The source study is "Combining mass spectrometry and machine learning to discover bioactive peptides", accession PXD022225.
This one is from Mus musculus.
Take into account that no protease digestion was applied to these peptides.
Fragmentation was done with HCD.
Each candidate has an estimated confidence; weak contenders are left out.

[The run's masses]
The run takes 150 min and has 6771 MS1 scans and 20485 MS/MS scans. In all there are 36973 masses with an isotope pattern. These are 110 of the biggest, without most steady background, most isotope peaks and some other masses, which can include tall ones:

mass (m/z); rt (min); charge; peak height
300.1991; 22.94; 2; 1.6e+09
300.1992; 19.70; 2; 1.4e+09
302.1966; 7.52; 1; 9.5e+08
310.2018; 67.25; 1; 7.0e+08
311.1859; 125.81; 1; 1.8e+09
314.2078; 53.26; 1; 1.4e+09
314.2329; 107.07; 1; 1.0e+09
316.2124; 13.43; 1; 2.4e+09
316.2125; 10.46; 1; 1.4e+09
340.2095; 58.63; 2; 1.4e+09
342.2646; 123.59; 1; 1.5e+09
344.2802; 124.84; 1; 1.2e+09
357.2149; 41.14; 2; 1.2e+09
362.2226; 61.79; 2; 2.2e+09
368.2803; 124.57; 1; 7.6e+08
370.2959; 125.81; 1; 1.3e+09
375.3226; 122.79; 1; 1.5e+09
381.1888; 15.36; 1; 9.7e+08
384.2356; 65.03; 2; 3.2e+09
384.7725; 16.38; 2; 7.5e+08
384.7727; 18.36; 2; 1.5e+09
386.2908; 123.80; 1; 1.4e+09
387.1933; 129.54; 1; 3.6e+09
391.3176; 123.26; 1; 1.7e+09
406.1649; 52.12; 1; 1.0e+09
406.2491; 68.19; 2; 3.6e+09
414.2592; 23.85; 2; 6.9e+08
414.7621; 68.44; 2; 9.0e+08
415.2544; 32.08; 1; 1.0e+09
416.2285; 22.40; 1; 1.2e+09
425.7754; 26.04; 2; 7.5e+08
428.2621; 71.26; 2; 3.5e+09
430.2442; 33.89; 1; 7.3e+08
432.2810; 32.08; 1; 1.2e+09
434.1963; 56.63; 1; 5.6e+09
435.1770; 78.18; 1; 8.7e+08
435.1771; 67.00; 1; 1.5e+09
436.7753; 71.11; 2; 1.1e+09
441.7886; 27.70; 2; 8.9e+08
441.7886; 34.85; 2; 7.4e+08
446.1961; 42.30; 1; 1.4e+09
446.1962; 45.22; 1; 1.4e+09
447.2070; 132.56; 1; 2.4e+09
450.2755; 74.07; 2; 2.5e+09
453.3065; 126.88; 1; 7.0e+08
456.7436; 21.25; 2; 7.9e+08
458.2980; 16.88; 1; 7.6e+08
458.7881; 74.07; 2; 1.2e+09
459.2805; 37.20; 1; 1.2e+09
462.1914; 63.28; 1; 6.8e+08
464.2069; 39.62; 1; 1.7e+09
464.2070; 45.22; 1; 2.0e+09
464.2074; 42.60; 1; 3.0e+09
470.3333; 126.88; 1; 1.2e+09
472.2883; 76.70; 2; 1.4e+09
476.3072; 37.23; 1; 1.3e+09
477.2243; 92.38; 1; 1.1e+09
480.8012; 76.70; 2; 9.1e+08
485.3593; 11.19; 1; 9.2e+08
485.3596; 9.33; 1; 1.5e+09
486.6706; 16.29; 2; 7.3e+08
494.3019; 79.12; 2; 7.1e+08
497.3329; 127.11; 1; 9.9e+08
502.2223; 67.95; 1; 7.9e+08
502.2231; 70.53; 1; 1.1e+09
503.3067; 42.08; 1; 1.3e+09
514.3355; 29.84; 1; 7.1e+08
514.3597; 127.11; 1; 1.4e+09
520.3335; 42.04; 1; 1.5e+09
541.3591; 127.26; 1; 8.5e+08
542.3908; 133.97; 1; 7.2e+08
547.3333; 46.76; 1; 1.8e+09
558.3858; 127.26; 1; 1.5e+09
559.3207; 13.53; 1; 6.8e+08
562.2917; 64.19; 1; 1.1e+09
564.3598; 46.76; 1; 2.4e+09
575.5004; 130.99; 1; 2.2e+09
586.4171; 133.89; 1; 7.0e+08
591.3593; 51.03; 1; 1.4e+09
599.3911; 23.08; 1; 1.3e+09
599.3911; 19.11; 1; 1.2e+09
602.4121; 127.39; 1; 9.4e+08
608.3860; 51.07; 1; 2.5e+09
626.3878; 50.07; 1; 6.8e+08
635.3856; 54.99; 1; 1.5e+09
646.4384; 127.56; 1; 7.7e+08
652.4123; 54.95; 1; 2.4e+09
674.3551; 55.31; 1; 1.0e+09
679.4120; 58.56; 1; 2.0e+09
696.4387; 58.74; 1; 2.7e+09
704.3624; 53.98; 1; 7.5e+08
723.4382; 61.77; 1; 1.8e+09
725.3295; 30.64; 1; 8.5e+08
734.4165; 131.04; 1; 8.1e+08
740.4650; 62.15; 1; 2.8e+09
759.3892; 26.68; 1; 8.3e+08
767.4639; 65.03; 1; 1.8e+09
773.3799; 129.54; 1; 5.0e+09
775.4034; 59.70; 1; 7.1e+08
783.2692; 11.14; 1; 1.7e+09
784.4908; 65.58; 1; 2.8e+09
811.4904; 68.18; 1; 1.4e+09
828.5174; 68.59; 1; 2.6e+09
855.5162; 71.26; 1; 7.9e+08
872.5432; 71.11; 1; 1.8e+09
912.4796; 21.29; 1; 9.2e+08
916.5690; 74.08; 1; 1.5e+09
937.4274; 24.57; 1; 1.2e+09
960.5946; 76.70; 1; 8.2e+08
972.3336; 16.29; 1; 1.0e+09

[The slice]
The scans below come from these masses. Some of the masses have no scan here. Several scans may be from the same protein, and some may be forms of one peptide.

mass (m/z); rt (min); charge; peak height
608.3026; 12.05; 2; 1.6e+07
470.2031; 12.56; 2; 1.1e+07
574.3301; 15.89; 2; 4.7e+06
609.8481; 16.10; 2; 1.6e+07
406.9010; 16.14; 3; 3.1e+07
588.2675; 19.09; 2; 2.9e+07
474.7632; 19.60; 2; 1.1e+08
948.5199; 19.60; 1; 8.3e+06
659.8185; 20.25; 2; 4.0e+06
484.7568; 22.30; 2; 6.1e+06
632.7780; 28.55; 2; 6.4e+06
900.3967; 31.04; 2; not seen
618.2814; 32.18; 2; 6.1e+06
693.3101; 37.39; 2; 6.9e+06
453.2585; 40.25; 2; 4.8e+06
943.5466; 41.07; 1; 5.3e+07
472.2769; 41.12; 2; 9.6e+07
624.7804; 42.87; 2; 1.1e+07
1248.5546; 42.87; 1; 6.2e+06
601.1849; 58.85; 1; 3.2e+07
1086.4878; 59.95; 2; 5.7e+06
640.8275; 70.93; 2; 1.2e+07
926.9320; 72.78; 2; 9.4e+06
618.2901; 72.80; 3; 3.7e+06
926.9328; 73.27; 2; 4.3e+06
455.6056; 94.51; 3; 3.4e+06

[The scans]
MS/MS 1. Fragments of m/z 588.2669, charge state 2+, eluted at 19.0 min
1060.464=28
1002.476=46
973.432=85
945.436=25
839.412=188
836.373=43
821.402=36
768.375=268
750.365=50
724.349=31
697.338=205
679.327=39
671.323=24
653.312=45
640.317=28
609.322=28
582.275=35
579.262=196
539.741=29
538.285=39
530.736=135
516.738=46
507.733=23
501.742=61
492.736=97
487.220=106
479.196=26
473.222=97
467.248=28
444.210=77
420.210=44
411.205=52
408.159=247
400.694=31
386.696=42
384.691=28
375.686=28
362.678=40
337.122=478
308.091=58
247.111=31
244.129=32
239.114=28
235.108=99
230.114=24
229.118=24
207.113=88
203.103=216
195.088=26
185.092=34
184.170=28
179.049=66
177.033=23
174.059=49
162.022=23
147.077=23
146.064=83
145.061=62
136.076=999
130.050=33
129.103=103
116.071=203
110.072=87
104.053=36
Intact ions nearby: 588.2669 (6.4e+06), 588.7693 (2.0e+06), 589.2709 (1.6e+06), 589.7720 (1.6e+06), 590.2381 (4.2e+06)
Suggested sequence: (+42.01)-MYAAGSRGHSP
Assignment confidence: 0.99
What each peak is: 116.071 = y1, 203.103 = y2, 640.317 = y6, 697.338 = y7, 768.375 = y8, 384.691 = y8(2+), 839.412 = y9, 420.210 = y9(2+), 1002.476 = y10, 501.742 = y10(2+), 174.059 = b1, 337.122 = b2, 408.159 = b3, 479.196 = b4, 836.373 = b8, 973.432 = b9, 487.220 = b9(2+), 1060.464 = b10, 530.736 = b10(2+), 185.092 = y2-H2O, 679.327 = y7-H2O, 750.365 = y8-H2O, 375.686 = y8-H2O(2+), 821.402 = y9-H2O, 411.205 = y9-H2O(2+), 492.736 = y10-H2O(2+), 146.064 = a1, 945.436 = a9, 579.262 = p-H2O(2+), 145.061 = int(GS), 195.088 = int(GH), 207.113 = int(YA-CO), 235.108 = int(YA), 104.053 = M immonium, 110.072 = H immonium, 136.076 = Y immonium

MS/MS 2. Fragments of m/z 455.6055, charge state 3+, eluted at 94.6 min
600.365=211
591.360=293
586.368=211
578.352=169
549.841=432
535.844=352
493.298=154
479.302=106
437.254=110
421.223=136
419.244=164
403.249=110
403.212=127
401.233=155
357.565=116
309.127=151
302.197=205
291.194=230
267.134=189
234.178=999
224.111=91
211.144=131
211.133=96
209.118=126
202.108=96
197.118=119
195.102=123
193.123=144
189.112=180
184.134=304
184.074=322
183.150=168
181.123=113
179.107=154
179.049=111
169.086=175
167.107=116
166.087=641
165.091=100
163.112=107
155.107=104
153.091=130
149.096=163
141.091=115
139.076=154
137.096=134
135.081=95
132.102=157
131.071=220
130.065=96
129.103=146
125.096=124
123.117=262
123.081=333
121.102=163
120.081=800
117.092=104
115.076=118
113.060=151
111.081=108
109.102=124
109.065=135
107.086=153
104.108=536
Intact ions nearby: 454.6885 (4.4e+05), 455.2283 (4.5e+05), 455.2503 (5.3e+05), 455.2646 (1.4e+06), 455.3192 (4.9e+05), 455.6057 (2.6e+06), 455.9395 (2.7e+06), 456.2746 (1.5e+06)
Suggested sequence: RSGKSIRTVLTF
Assignment confidence: 0.75
What each peak is: 166.087 = y1, 267.134 = y2, 493.298 = b9(2+), 549.841 = b10(2+), 600.365 = b11(2+), 591.360 = b11-H2O(2+), 120.081 = F immonium

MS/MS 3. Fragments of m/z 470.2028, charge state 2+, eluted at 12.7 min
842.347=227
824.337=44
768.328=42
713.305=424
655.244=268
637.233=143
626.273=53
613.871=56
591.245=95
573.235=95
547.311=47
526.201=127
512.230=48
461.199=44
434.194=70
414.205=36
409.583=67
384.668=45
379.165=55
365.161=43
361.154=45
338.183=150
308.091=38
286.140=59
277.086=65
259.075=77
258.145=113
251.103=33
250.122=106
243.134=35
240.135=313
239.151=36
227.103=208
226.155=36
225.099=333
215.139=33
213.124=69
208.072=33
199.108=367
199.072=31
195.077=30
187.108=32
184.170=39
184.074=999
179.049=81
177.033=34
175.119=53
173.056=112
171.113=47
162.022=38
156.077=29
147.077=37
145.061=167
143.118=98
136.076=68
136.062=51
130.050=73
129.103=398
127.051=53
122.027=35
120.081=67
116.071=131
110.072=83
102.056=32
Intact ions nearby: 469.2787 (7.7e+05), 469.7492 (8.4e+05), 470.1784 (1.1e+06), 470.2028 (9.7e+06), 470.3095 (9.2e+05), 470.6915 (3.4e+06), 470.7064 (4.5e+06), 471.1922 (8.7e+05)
Suggested sequence: PESNFCSR
Assignment confidence: 0.99
What each peak is: 175.119 = y1, 365.161 = y3, 512.230 = y4, 626.273 = y5, 713.305 = y6, 842.347 = y7, 227.103 = b2, 824.337 = y7-H2O, 199.108 = a2, 286.140 = a3, 461.199 = p-H2O(2+), 102.056 = E immonium, 120.081 = F immonium

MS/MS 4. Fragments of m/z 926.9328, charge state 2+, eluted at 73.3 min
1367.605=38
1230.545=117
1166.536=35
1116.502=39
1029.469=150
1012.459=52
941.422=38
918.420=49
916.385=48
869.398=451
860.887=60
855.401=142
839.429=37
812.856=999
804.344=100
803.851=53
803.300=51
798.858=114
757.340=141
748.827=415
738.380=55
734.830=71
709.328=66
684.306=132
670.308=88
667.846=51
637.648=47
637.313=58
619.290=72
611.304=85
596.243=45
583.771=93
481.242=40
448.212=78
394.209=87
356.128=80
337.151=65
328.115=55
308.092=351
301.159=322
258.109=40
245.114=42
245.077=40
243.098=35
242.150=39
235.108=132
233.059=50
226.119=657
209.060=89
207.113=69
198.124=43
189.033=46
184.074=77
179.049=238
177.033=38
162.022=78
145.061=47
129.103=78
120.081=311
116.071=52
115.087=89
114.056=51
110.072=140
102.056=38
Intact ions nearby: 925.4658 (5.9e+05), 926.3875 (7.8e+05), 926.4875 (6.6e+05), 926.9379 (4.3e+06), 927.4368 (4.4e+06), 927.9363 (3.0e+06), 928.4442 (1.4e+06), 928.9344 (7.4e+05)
Suggested sequence: (+42.01)-MDDQRDLISNHEQLP
Assignment confidence: 0.99
What each peak is: 116.071 = y1, 803.300 = b6, 916.385 = b7, 1029.469 = b8, 1116.502 = b9, 1230.545 = b10, 1367.605 = b11, 684.306 = b11(2+), 748.827 = b12(2+), 812.856 = b13(2+), 869.398 = b14(2+), 803.851 = b13-H2O(2+), 804.344 = b13-NH3(2+), 860.887 = b14-NH3(2+), 918.420 = p-NH3(2+), 102.056 = E immonium, 110.072 = H immonium

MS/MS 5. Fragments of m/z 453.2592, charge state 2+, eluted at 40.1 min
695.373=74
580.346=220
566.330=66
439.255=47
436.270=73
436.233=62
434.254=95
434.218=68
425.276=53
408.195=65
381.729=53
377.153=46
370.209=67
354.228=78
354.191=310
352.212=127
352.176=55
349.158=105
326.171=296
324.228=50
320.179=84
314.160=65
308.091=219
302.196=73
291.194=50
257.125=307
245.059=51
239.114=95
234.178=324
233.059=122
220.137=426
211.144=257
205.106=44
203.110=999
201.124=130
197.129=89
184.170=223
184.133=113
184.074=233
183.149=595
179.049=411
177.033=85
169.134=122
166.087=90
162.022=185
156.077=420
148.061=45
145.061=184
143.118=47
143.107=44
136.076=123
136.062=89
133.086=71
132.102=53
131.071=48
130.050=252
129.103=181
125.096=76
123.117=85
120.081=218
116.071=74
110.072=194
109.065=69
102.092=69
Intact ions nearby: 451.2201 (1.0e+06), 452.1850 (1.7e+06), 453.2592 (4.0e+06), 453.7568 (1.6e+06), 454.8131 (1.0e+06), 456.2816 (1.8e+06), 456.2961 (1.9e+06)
Suggested sequence: PLDPLITH
Assignment confidence: 0.85
What each peak is: 156.077 = y1, 257.125 = y2, 370.209 = y3, 580.346 = y5, 695.373 = y6, 211.144 = b2, 326.171 = b3, 239.114 = y2-H2O, 183.149 = a2, 324.228 = int(PLI), 425.276 = int(PLIT), 439.255 = int(LDPL), 110.072 = H immonium

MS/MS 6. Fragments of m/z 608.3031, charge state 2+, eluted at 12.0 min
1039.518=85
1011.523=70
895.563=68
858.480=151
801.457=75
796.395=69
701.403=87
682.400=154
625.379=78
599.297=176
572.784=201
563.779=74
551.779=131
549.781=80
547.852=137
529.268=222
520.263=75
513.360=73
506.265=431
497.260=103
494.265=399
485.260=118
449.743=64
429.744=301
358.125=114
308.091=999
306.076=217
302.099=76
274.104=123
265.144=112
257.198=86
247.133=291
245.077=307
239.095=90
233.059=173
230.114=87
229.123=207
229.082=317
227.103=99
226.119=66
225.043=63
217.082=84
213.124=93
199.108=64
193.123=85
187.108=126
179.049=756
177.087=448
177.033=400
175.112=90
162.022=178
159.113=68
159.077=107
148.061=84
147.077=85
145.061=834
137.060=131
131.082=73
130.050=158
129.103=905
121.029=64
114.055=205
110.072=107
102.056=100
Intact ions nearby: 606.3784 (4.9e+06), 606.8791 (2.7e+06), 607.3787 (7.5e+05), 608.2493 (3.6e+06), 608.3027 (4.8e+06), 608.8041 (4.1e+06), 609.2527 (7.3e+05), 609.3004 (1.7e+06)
Suggested sequence: (+42.01)-ADEGPRKGSVSA
Assignment confidence: 0.99
What each peak is: 177.087 = y2, 801.457 = y8, 858.480 = y9, 429.744 = y9(2+), 494.265 = y10(2+), 551.779 = y11(2+), 114.055 = b1, 229.082 = b2, 358.125 = b3, 796.395 = b7, 1039.518 = b10, 520.263 = b10(2+), 563.779 = b11(2+), 159.077 = y2-H2O, 485.260 = y10-H2O(2+), 1011.523 = a10, 599.297 = p-H2O(2+), 302.099 = int(DEG), 625.379 = int(PRKGSV), 102.056 = E immonium

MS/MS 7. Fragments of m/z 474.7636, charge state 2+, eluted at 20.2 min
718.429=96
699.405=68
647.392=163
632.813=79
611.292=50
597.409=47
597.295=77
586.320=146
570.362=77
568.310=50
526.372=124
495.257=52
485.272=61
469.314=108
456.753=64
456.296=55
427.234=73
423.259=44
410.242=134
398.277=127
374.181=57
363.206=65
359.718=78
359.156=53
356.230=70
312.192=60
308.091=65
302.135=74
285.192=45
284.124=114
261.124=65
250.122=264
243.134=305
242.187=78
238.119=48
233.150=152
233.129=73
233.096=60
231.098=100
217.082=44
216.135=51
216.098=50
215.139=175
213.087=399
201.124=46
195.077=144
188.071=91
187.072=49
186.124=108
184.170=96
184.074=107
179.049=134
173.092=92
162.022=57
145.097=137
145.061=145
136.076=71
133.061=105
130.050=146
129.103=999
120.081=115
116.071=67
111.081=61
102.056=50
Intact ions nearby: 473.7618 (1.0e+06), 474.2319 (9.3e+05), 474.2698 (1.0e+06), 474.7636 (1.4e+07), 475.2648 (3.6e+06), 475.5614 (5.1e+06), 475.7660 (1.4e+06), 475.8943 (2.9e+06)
Suggested sequence: (+42.01)-STAGKVIKC
Assignment confidence: 0.99
What each peak is: 250.122 = y2, 363.206 = y3, 647.392 = y6, 718.429 = y7, 359.718 = y7(2+), 410.242 = y8(2+), 130.050 = b1, 231.098 = b2, 302.135 = b3, 359.156 = b4, 586.320 = b6, 699.405 = b7, 233.096 = y2-NH3, 213.087 = b2-H2O, 284.124 = b3-H2O, 568.310 = b6-H2O, 102.056 = a1, 285.192 = int(GKV), 356.230 = int(AGKV), 398.277 = int(GKVI)

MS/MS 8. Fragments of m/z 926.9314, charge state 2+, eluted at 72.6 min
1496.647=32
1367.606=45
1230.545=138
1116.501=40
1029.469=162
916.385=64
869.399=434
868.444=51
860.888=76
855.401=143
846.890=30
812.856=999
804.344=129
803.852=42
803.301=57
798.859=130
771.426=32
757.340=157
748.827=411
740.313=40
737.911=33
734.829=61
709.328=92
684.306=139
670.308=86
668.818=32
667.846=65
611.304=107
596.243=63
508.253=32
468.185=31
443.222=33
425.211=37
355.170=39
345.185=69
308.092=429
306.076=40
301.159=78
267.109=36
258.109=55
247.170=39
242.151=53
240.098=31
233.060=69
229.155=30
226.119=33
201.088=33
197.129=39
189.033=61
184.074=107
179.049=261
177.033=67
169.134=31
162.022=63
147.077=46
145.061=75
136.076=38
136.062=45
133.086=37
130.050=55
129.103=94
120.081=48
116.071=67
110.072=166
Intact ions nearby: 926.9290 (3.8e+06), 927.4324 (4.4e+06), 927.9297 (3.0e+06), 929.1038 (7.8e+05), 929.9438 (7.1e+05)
Same precursor as scan 4. Recurring here: scan 4's b9, b10, b11, b11(2+), b12(2+), b13(2+), b14(2+) and y1.
Suggested sequence: (+42.01)-MDDQRDLISNHEQLP
Assignment confidence: 0.99
What each peak is: 116.071 = y1, 229.155 = y2, 803.301 = b6, 916.385 = b7, 1029.469 = b8, 1116.501 = b9, 1230.545 = b10, 1367.606 = b11, 684.306 = b11(2+), 1496.647 = b12, 748.827 = b12(2+), 812.856 = b13(2+), 869.399 = b14(2+), 740.313 = b12-NH3(2+), 803.852 = b13-H2O(2+), 804.344 = b13-NH3(2+), 860.888 = b14-NH3(2+), 240.098 = int(EQ-H2O), 242.151 = int(QL), 258.109 = int(EQ), 267.109 = int(HE), 468.185 = int(SNHE), 508.253 = int(HEQL), 110.072 = H immonium

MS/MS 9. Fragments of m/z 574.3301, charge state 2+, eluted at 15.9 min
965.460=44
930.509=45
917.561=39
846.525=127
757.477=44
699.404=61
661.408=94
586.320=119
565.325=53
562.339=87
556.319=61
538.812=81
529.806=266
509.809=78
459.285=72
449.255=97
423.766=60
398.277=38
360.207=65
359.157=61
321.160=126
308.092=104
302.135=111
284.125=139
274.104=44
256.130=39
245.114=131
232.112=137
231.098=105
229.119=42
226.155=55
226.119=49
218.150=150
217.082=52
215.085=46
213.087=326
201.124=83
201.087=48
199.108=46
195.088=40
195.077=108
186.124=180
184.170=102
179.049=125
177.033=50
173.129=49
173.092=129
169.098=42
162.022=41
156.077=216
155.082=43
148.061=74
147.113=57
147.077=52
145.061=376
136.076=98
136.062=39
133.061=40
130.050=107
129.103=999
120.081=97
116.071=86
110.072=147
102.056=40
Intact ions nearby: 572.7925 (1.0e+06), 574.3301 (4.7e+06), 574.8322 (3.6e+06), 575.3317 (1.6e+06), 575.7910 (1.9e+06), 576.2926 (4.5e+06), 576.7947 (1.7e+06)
Against scan 7, this peptide measures about 199.13 Da heavier. Shared peaks include scan 7's b1, b2, b3, b4, b6 and b7. Moved by the same mass, divided by the ion's charge: scan 7's y2 to 449.255 (y4 here), y3 to 562.339 (y5 here), y6 to 846.525 (y8 here), y7 to 917.561 (y9 here), y7(2+) to 459.285 (y9(2+) here).
Suggested sequence: (+42.01)-STAGKVIKCKA
Assignment confidence: 0.99
What each peak is: 218.150 = y2, 321.160 = y3, 449.255 = y4, 562.339 = y5, 661.408 = y6, 846.525 = y8, 423.766 = y8(2+), 917.561 = y9, 459.285 = y9(2+), 509.809 = y10(2+), 130.050 = b1, 231.098 = b2, 302.135 = b3, 359.157 = b4, 586.320 = b6, 699.404 = b7, 930.509 = b9, 529.806 = b10(2+), 201.124 = y2-NH3, 213.087 = b2-H2O, 284.125 = b3-H2O, 102.056 = a1, 565.325 = p-H2O(2+), 360.207 = int(KCK), 398.277 = int(GKVI)

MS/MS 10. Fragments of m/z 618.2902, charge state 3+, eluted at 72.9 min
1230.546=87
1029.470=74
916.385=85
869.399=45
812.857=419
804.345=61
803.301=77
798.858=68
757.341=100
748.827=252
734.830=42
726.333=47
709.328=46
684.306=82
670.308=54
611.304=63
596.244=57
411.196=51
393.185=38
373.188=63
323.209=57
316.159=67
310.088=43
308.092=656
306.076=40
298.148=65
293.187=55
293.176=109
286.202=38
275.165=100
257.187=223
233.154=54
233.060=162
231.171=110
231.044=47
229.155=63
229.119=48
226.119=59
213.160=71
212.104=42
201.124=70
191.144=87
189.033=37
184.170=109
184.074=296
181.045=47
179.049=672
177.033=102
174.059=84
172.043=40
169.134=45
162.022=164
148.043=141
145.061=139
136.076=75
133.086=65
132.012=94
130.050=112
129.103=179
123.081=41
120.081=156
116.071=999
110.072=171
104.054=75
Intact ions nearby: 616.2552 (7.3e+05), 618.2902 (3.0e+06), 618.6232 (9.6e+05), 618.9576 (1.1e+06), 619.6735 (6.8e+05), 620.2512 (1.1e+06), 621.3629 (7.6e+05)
Same neutral mass as scan 8, in a different charge state and at about the same time. The peaks in common include that scan's b8, b10, b11(2+), b12(2+), b13(2+), b14(2+), y1 and y2.
Suggested sequence: (+42.01)-MDDQRDLISNHEQLP
Assignment confidence: 0.99
What each peak is: 116.071 = y1, 229.155 = y2, 174.059 = b1, 803.301 = b6, 916.385 = b7, 1029.470 = b8, 1230.546 = b10, 684.306 = b11(2+), 748.827 = b12(2+), 812.857 = b13(2+), 869.399 = b14(2+), 804.345 = b13-NH3(2+), 104.054 = M immonium, 110.072 = H immonium

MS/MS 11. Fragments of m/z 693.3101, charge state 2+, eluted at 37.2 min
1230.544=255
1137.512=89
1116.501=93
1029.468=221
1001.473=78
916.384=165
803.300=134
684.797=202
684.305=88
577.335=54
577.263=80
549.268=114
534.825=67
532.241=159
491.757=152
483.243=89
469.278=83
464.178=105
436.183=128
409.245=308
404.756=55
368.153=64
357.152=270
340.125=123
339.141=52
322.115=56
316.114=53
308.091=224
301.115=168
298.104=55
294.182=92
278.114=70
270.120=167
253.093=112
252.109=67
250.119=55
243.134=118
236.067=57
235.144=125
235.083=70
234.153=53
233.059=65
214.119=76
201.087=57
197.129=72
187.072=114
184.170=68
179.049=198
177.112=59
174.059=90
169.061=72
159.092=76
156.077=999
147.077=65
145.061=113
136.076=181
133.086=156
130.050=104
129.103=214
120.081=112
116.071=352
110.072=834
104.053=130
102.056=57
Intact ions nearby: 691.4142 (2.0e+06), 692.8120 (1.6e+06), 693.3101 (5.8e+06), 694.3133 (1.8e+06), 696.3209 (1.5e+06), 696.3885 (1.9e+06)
Compared with scan 8, this peptide measures about 467.24 Da lighter. Recurring here: scan 8's b6, b7, b8, b9 and b10.
Suggested sequence: (+42.01)-MDDQRDLISNH
Assignment confidence: 0.99
What each peak is: 156.077 = y1, 270.120 = y2, 357.152 = y3, 491.757 = y8(2+), 549.268 = y9(2+), 174.059 = b1, 803.300 = b6, 916.384 = b7, 1029.468 = b8, 1116.501 = b9, 1230.544 = b10, 252.109 = y2-H2O, 253.093 = y2-NH3, 339.141 = y3-H2O, 340.125 = y3-NH3, 483.243 = y8-NH3(2+), 1001.473 = a8, 684.305 = p-H2O(2+), 684.797 = p-NH3(2+), 104.053 = M immonium, 110.072 = H immonium

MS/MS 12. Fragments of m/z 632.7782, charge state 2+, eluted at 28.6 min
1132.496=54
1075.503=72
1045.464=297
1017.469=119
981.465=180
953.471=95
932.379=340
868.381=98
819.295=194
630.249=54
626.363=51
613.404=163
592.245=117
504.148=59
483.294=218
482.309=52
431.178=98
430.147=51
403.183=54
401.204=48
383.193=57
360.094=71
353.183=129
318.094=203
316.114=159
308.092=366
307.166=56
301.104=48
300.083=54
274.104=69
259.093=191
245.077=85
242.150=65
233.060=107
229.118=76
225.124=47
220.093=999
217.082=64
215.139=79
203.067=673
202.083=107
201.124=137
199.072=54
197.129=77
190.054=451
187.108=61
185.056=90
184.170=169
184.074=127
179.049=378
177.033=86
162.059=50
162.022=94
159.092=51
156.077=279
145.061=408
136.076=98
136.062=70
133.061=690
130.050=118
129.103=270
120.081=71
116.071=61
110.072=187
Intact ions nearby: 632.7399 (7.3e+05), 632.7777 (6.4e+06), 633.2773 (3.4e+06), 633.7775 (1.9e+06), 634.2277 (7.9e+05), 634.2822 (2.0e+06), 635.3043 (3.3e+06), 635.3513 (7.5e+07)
Suggested sequence: (+42.01)-M(+15.99)DDQRDLISN
Assignment confidence: 0.99
What each peak is: 133.061 = y1, 220.093 = y2, 1075.503 = y9, 190.054 = b1, 819.295 = b6, 932.379 = b7, 1045.464 = b8, 1132.496 = b9, 202.083 = y2-H2O, 203.067 = y2-NH3, 868.381 = b7-CH4SO, 981.465 = b8-CH4SO, 162.059 = a1, 1017.469 = a8

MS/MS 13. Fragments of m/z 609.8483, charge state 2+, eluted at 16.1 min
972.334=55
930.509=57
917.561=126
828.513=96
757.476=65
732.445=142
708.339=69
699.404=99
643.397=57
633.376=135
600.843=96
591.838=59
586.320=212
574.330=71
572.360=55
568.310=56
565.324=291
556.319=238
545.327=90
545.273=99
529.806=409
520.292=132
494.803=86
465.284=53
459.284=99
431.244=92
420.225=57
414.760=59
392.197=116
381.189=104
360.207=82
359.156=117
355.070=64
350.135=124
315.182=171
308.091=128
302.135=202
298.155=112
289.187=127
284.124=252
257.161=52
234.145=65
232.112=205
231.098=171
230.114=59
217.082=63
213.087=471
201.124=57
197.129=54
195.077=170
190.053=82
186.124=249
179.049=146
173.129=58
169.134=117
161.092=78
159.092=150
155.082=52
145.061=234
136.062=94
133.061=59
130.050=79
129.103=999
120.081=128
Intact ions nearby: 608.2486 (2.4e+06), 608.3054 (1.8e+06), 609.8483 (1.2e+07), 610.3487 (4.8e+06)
Compared with scan 9, this peptide measures about 71.04 Da heavier. Recurring here: that scan's b1, b2, b3, b4, b6, b7, b9 and b10(2+). Moved by the same mass: that scan's y2 to 289.187 (y3 here), y3 to 392.197 (y4 here), y4 to 520.292 (y5 here), y5 to 633.376 (y6 here), y6 to 732.445 (y7 here).
Suggested sequence: (+42.01)-STAGKVIKCKAA
Assignment confidence: 0.99
What each peak is: 161.092 = y2, 289.187 = y3, 392.197 = y4, 520.292 = y5, 633.376 = y6, 732.445 = y7, 917.561 = y9, 459.284 = y9(2+), 494.803 = y10(2+), 545.327 = y11(2+), 130.050 = b1, 231.098 = b2, 302.135 = b3, 359.156 = b4, 586.320 = b6, 699.404 = b7, 930.509 = b9, 529.806 = b10(2+), 565.324 = b11(2+), 213.087 = b2-H2O, 284.124 = b3-H2O, 568.310 = b6-H2O, 556.319 = b11-H2O(2+), 600.843 = p-H2O(2+), 186.124 = int(GK), 230.114 = int(TAG), 232.112 = int(KC), 257.161 = int(AGK), 360.207 = int(KCK), 431.244 = int(KCKA)

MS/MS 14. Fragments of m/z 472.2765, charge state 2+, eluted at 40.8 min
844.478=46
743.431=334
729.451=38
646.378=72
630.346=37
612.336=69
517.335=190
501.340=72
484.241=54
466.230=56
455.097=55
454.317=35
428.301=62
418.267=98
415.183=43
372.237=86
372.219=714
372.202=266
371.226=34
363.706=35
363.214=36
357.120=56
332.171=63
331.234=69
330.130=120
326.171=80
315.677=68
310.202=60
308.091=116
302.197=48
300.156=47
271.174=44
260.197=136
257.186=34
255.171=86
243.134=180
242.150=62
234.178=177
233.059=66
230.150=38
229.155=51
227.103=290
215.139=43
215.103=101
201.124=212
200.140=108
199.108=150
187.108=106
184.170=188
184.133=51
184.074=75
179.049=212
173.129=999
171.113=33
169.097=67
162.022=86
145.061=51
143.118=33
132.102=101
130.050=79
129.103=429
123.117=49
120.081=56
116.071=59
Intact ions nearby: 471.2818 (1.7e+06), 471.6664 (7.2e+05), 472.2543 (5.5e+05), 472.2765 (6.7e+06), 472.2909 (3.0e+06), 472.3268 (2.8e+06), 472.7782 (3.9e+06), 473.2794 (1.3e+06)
Suggested sequence: VDDIAVAKI
Assignment confidence: 0.90
What each peak is: 132.102 = y1, 260.197 = y2, 331.234 = y3, 501.340 = y5, 729.451 = y7, 844.478 = y8, 215.103 = b2, 330.130 = b3, 187.108 = a2
Likely co-fragmented peptide: SLPEVGTKL, 2+, precursor 472.28. Ions: 201.124 = b2, 418.267 = y4, 517.335 = y5, 646.378 = y6, 743.431 = y7

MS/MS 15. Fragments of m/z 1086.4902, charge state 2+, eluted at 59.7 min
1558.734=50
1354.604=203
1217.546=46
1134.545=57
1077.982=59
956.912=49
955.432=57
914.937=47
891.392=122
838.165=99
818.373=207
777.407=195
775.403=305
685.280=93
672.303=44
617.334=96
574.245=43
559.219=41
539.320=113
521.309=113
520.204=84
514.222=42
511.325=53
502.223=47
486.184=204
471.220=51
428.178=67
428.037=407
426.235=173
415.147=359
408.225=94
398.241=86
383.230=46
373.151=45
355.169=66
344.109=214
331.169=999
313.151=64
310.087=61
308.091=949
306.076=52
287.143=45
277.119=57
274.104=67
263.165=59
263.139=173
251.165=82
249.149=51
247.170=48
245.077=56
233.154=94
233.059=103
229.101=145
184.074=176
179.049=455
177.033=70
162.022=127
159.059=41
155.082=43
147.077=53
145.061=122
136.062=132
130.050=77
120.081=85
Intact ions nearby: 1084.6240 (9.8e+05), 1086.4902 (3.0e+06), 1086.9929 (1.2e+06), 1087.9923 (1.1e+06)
Suggested sequence: (+42.01)-GEDAAQAEKFQHPNTDMLQ
Assignment confidence: 0.99
What each peak is: 147.077 = y1, 818.373 = y7, 955.432 = y8, 1558.734 = y13, 914.937 = y16(2+), 344.109 = b3, 415.147 = b4, 486.184 = b5, 685.280 = b7, 1217.546 = b11, 1354.604 = b12, 891.392 = b16(2+), 956.912 = b17(2+), 130.050 = y1-NH3, 1077.982 = p-NH3(2+), 313.151 = int(PNT), 428.178 = int(PNTD), 559.219 = int(PNTDM), 672.303 = int(PNTDML), 120.081 = F immonium

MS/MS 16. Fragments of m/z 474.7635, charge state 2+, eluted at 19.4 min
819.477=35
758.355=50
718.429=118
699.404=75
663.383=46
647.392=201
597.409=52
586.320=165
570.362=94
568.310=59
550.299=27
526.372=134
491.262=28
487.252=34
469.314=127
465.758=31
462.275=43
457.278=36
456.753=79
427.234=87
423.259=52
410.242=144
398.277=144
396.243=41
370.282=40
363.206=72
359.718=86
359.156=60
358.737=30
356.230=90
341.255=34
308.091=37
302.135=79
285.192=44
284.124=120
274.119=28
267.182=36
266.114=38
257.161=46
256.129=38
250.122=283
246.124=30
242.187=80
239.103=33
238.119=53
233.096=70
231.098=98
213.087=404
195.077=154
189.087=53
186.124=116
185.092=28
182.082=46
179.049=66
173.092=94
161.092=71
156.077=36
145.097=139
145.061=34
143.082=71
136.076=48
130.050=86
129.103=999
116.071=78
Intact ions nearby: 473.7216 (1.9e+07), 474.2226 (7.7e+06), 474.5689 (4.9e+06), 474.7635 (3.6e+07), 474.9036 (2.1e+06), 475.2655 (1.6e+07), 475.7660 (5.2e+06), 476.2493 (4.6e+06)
The same precursor as scan 7. Recurring here: scan 7's b6, b7, y2, y3, y6, y7, y7(2+) and y8(2+).
Suggested sequence: (+42.01)-STAGKVIKC
Assignment confidence: 0.99
What each peak is: 250.122 = y2, 363.206 = y3, 462.275 = y4, 647.392 = y6, 718.429 = y7, 359.718 = y7(2+), 819.477 = y8, 410.242 = y8(2+), 130.050 = b1, 231.098 = b2, 302.135 = b3, 359.156 = b4, 487.252 = b5, 586.320 = b6, 699.404 = b7, 233.096 = y2-NH3, 213.087 = b2-H2O, 284.124 = b3-H2O, 568.310 = b6-H2O, 465.758 = p-H2O(2+), 257.161 = int(AGK), 285.192 = int(GKV), 341.255 = int(KVI), 356.230 = int(AGKV), 398.277 = int(GKVI)

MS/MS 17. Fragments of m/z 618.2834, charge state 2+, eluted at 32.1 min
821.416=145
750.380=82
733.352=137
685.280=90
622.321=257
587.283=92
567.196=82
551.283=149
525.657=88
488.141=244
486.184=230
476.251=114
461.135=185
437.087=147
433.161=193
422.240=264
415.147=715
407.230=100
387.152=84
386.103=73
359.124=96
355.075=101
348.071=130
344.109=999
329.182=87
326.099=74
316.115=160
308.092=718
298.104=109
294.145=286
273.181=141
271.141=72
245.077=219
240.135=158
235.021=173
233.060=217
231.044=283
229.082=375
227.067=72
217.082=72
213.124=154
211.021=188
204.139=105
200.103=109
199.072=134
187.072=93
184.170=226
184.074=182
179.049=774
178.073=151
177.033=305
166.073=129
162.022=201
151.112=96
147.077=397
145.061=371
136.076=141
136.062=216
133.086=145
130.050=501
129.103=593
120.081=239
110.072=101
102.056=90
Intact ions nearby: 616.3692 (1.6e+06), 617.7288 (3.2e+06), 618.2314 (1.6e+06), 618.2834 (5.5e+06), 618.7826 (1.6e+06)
Relative to scan 15, the neutral mass is about 936.41 Da lighter. Shared peaks include that scan's b3, b4, b5, b7 and y1. Moved by the same mass: that scan's y13 to 622.321 (y5 here).
Suggested sequence: (+42.01)-GEDAAQAEKFQ
Assignment confidence: 0.99
What each peak is: 147.077 = y1, 294.145 = y2, 422.240 = y3, 551.283 = y4, 622.321 = y5, 750.380 = y6, 821.416 = y7, 229.082 = b2, 344.109 = b3, 415.147 = b4, 486.184 = b5, 685.280 = b7, 130.050 = y1-NH3, 733.352 = y6-NH3, 326.099 = b3-H2O, 316.115 = a3, 387.152 = a4, 271.141 = int(AAQ), 329.182 = int(AEK), 476.251 = int(AEKF), 102.056 = E immonium, 120.081 = F immonium

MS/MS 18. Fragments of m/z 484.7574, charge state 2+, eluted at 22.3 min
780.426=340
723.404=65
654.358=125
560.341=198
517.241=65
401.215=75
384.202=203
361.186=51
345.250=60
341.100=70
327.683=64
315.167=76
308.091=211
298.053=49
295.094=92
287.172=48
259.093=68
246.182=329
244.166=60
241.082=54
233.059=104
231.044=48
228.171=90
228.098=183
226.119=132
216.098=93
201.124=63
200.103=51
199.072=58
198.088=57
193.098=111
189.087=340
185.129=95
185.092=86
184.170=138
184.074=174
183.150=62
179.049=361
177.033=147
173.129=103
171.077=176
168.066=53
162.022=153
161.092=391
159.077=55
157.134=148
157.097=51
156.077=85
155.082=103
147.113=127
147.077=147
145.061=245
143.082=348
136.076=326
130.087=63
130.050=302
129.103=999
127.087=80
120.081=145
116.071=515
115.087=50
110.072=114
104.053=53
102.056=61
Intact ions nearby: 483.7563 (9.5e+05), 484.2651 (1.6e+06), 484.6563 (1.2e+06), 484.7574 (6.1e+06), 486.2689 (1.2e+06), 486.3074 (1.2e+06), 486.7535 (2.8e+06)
Suggested sequence: STGYGSAVKV
Assignment confidence: 0.99
What each peak is: 246.182 = y2, 345.250 = y3, 560.341 = y6, 723.404 = y7, 780.426 = y8, 189.087 = b2, 228.171 = y2-H2O, 171.077 = b2-H2O, 228.098 = b3-H2O, 161.092 = a2, 198.088 = int(GSA-H2O), 216.098 = int(GSA), 315.167 = int(GSAV), 136.076 = Y immonium

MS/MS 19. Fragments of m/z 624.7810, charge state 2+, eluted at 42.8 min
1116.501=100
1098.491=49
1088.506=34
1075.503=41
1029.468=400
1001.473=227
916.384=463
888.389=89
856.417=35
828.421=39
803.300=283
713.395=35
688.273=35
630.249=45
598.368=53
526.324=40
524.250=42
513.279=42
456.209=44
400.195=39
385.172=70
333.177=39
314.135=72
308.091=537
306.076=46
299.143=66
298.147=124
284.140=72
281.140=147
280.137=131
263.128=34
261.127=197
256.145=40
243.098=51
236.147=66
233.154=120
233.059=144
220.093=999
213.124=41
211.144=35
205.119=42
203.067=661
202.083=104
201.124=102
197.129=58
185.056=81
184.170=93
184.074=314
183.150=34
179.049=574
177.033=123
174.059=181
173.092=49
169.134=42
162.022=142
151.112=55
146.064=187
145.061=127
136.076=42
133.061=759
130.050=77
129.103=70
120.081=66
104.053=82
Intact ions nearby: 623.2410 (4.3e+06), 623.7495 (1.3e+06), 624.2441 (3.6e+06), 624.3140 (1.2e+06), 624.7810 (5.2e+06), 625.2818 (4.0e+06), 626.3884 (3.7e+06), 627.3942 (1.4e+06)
Relative to scan 12, this peptide measures about 15.99 Da lighter. The peaks in common include that scan's y1, y2 and y9. Moved by the same mass: scan 12's b1 to 174.059, b6 to 803.300, b7 to 916.384, b8 to 1029.468, b9 to 1116.501.
Suggested sequence: (+42.01)-MDDQRDLISN
Assignment confidence: 0.99
What each peak is: 133.061 = y1, 220.093 = y2, 333.177 = y3, 1075.503 = y9, 174.059 = b1, 688.273 = b5, 803.300 = b6, 916.384 = b7, 1029.468 = b8, 1116.501 = b9, 202.083 = y2-H2O, 203.067 = y2-NH3, 828.421 = y7-NH3, 1098.491 = b9-H2O, 146.064 = a1, 888.389 = a7, 1001.473 = a8, 1088.506 = a9, 201.124 = int(IS), 400.195 = int(DQR), 513.279 = int(QRDL), 104.053 = M immonium

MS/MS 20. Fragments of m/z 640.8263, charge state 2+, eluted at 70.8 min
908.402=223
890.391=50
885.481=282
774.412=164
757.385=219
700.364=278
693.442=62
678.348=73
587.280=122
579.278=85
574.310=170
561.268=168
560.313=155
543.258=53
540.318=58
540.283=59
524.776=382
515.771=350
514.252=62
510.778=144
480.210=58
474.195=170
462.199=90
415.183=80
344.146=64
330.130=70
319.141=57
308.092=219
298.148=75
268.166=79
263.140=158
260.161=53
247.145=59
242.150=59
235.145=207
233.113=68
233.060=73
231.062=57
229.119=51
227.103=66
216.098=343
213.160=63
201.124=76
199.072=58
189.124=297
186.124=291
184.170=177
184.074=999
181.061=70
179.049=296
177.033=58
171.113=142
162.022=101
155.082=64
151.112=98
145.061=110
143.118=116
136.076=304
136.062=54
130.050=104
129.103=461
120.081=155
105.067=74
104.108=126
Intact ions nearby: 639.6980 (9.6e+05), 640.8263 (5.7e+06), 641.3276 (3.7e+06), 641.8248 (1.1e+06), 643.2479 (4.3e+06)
Suggested sequence: SQYTVVDDIAVA
Assignment confidence: 0.90
What each peak is: 189.124 = y2, 260.161 = y3, 216.098 = b2, 480.210 = b4, 579.278 = b5, 678.348 = b6, 908.402 = b8, 171.113 = y2-H2O, 242.150 = y3-H2O, 199.072 = b2-NH3, 462.199 = b4-H2O, 561.268 = b5-H2O, 890.391 = b8-H2O, 136.076 = Y immonium
Likely co-fragmented peptide: RDSDILGKYVD, 2+, precursor 640.83. Ions: 233.113 = y2, 474.195 = b4, 587.280 = b5, 700.364 = b6, 757.385 = b7, 885.481 = b8

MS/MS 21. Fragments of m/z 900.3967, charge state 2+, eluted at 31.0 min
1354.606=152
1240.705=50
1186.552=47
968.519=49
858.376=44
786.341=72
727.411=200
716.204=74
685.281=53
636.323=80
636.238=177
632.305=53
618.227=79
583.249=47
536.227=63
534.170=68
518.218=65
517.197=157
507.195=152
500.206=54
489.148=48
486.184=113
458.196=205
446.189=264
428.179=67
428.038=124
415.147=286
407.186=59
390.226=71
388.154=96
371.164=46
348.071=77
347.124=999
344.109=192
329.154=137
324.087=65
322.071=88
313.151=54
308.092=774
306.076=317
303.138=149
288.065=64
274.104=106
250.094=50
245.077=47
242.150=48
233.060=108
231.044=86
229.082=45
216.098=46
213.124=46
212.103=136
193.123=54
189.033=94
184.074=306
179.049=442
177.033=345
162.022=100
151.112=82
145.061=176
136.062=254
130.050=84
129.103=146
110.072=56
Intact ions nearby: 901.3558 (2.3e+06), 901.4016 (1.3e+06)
Compared with scan 15, this peptide measures about 372.19 Da lighter. Recurring here: that scan's b3, b4, b5, b7 and b12. Shifted by that mass: that scan's y7 to 446.189 (y4 here), y8 to 583.249 (y5 here), y13 to 1186.552 (y10 here).
Suggested sequence: (+42.01)-GEDAAQAEKFQHPNTD
Assignment confidence: 0.99
What each peak is: 446.189 = y4, 583.249 = y5, 858.376 = y7, 1186.552 = y10, 229.082 = b2, 344.109 = b3, 415.147 = b4, 486.184 = b5, 685.281 = b7, 1354.606 = b12, 428.179 = y4-H2O, 110.072 = H immonium

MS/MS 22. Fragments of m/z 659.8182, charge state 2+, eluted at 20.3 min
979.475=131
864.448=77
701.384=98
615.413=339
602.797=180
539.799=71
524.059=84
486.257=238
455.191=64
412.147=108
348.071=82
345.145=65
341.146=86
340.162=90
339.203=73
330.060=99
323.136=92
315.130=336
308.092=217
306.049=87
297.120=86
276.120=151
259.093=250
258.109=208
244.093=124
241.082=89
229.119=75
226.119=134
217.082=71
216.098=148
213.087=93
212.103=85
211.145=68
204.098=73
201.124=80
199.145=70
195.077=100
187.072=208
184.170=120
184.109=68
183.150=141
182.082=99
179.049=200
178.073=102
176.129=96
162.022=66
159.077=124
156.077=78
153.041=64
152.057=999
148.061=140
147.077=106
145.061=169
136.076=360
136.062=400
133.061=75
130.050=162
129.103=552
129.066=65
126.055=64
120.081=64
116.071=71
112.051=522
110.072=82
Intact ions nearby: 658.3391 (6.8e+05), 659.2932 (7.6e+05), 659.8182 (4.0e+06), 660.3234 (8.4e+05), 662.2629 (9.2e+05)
Suggested sequence: NPQDYSKPIQE
Assignment confidence: 0.99
What each peak is: 148.061 = y1, 276.120 = y2, 486.257 = y4, 701.384 = y6, 864.448 = y7, 979.475 = y8, 602.797 = y10(2+), 212.103 = b2, 340.162 = b3, 455.191 = b4, 130.050 = y1-H2O, 258.109 = y2-H2O, 259.093 = y2-NH3, 195.077 = b2-NH3, 323.136 = b3-NH3, 184.109 = a2, 339.203 = int(PIQ), 341.146 = int(PQD), 136.076 = Y immonium

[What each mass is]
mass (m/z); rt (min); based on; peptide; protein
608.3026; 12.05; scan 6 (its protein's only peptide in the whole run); (+42.01)-ADEGPRKGSVSA; Cul4a (rests on one peptide)
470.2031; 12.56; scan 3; PESNFCSR; Adh1
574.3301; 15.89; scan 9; (+42.01)-STAGKVIKCKA; Adh1
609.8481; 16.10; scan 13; (+42.01)-STAGKVIKCKAA; Adh1
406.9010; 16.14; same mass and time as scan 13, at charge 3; (+42.01)-STAGKVIKCKAA; Adh1
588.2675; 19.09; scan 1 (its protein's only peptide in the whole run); (+42.01)-MYAAGSRGHSP; Cemip2 (rests on one peptide)
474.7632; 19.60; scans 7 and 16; (+42.01)-STAGKVIKC; Adh1
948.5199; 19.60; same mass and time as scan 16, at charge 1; (+42.01)-STAGKVIKC; Adh1
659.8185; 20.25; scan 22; NPQDYSKPIQE; Adh1
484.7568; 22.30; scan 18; STGYGSAVKV; Adh1
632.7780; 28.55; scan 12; (+42.01)-M(+15.99)DDQRDLISN; Cd74
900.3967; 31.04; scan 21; (+42.01)-GEDAAQAEKFQHPNTD; Cavin2
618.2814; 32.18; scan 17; (+42.01)-GEDAAQAEKFQ; Cavin2
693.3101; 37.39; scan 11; (+42.01)-MDDQRDLISNH; Cd74
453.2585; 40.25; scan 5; PLDPLITH; Adh1
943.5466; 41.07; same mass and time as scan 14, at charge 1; VDDIAVAKI; Adh1
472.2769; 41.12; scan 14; VDDIAVAKI; Adh1
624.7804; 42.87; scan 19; (+42.01)-MDDQRDLISN; Cd74
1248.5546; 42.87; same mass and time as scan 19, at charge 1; (+42.01)-MDDQRDLISN; Cd74
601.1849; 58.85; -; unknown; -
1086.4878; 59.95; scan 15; (+42.01)-GEDAAQAEKFQHPNTDMLQ; Cavin2
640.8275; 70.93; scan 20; SQYTVVDDIAVA; Adh1
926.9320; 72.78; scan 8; (+42.01)-MDDQRDLISNHEQLP; Cd74
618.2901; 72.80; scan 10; (+42.01)-MDDQRDLISNHEQLP; Cd74
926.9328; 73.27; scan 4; (+42.01)-MDDQRDLISNHEQLP; Cd74
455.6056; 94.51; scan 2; RSGKSIRTVLTF (uncertain); Adh1, if the peptide is right

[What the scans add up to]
- Scans 3, 5, 7, 9, 13, 14, 16, 18, 20 and 22: 9 peptides of Alcohol dehydrogenase 1 (Adh1, P00329). These scans cover residues 2-13, 107-114, 148-161, 178-187, 243-253 and 342-349 of its 375 residues. Scan 2 may belong here too.
- Scans 4, 8, 10, 11, 12 and 19: 3 peptides of H-2 class II histocompatibility antigen gamma chain (Cd74, P04441). These scans cover residues 1-15 of its 279 residues.
- Scans 15, 17 and 21: 3 peptides of Caveolae-associated protein 2 (Cavin2, Q63918). These scans cover residues 2-20 of its 418 residues.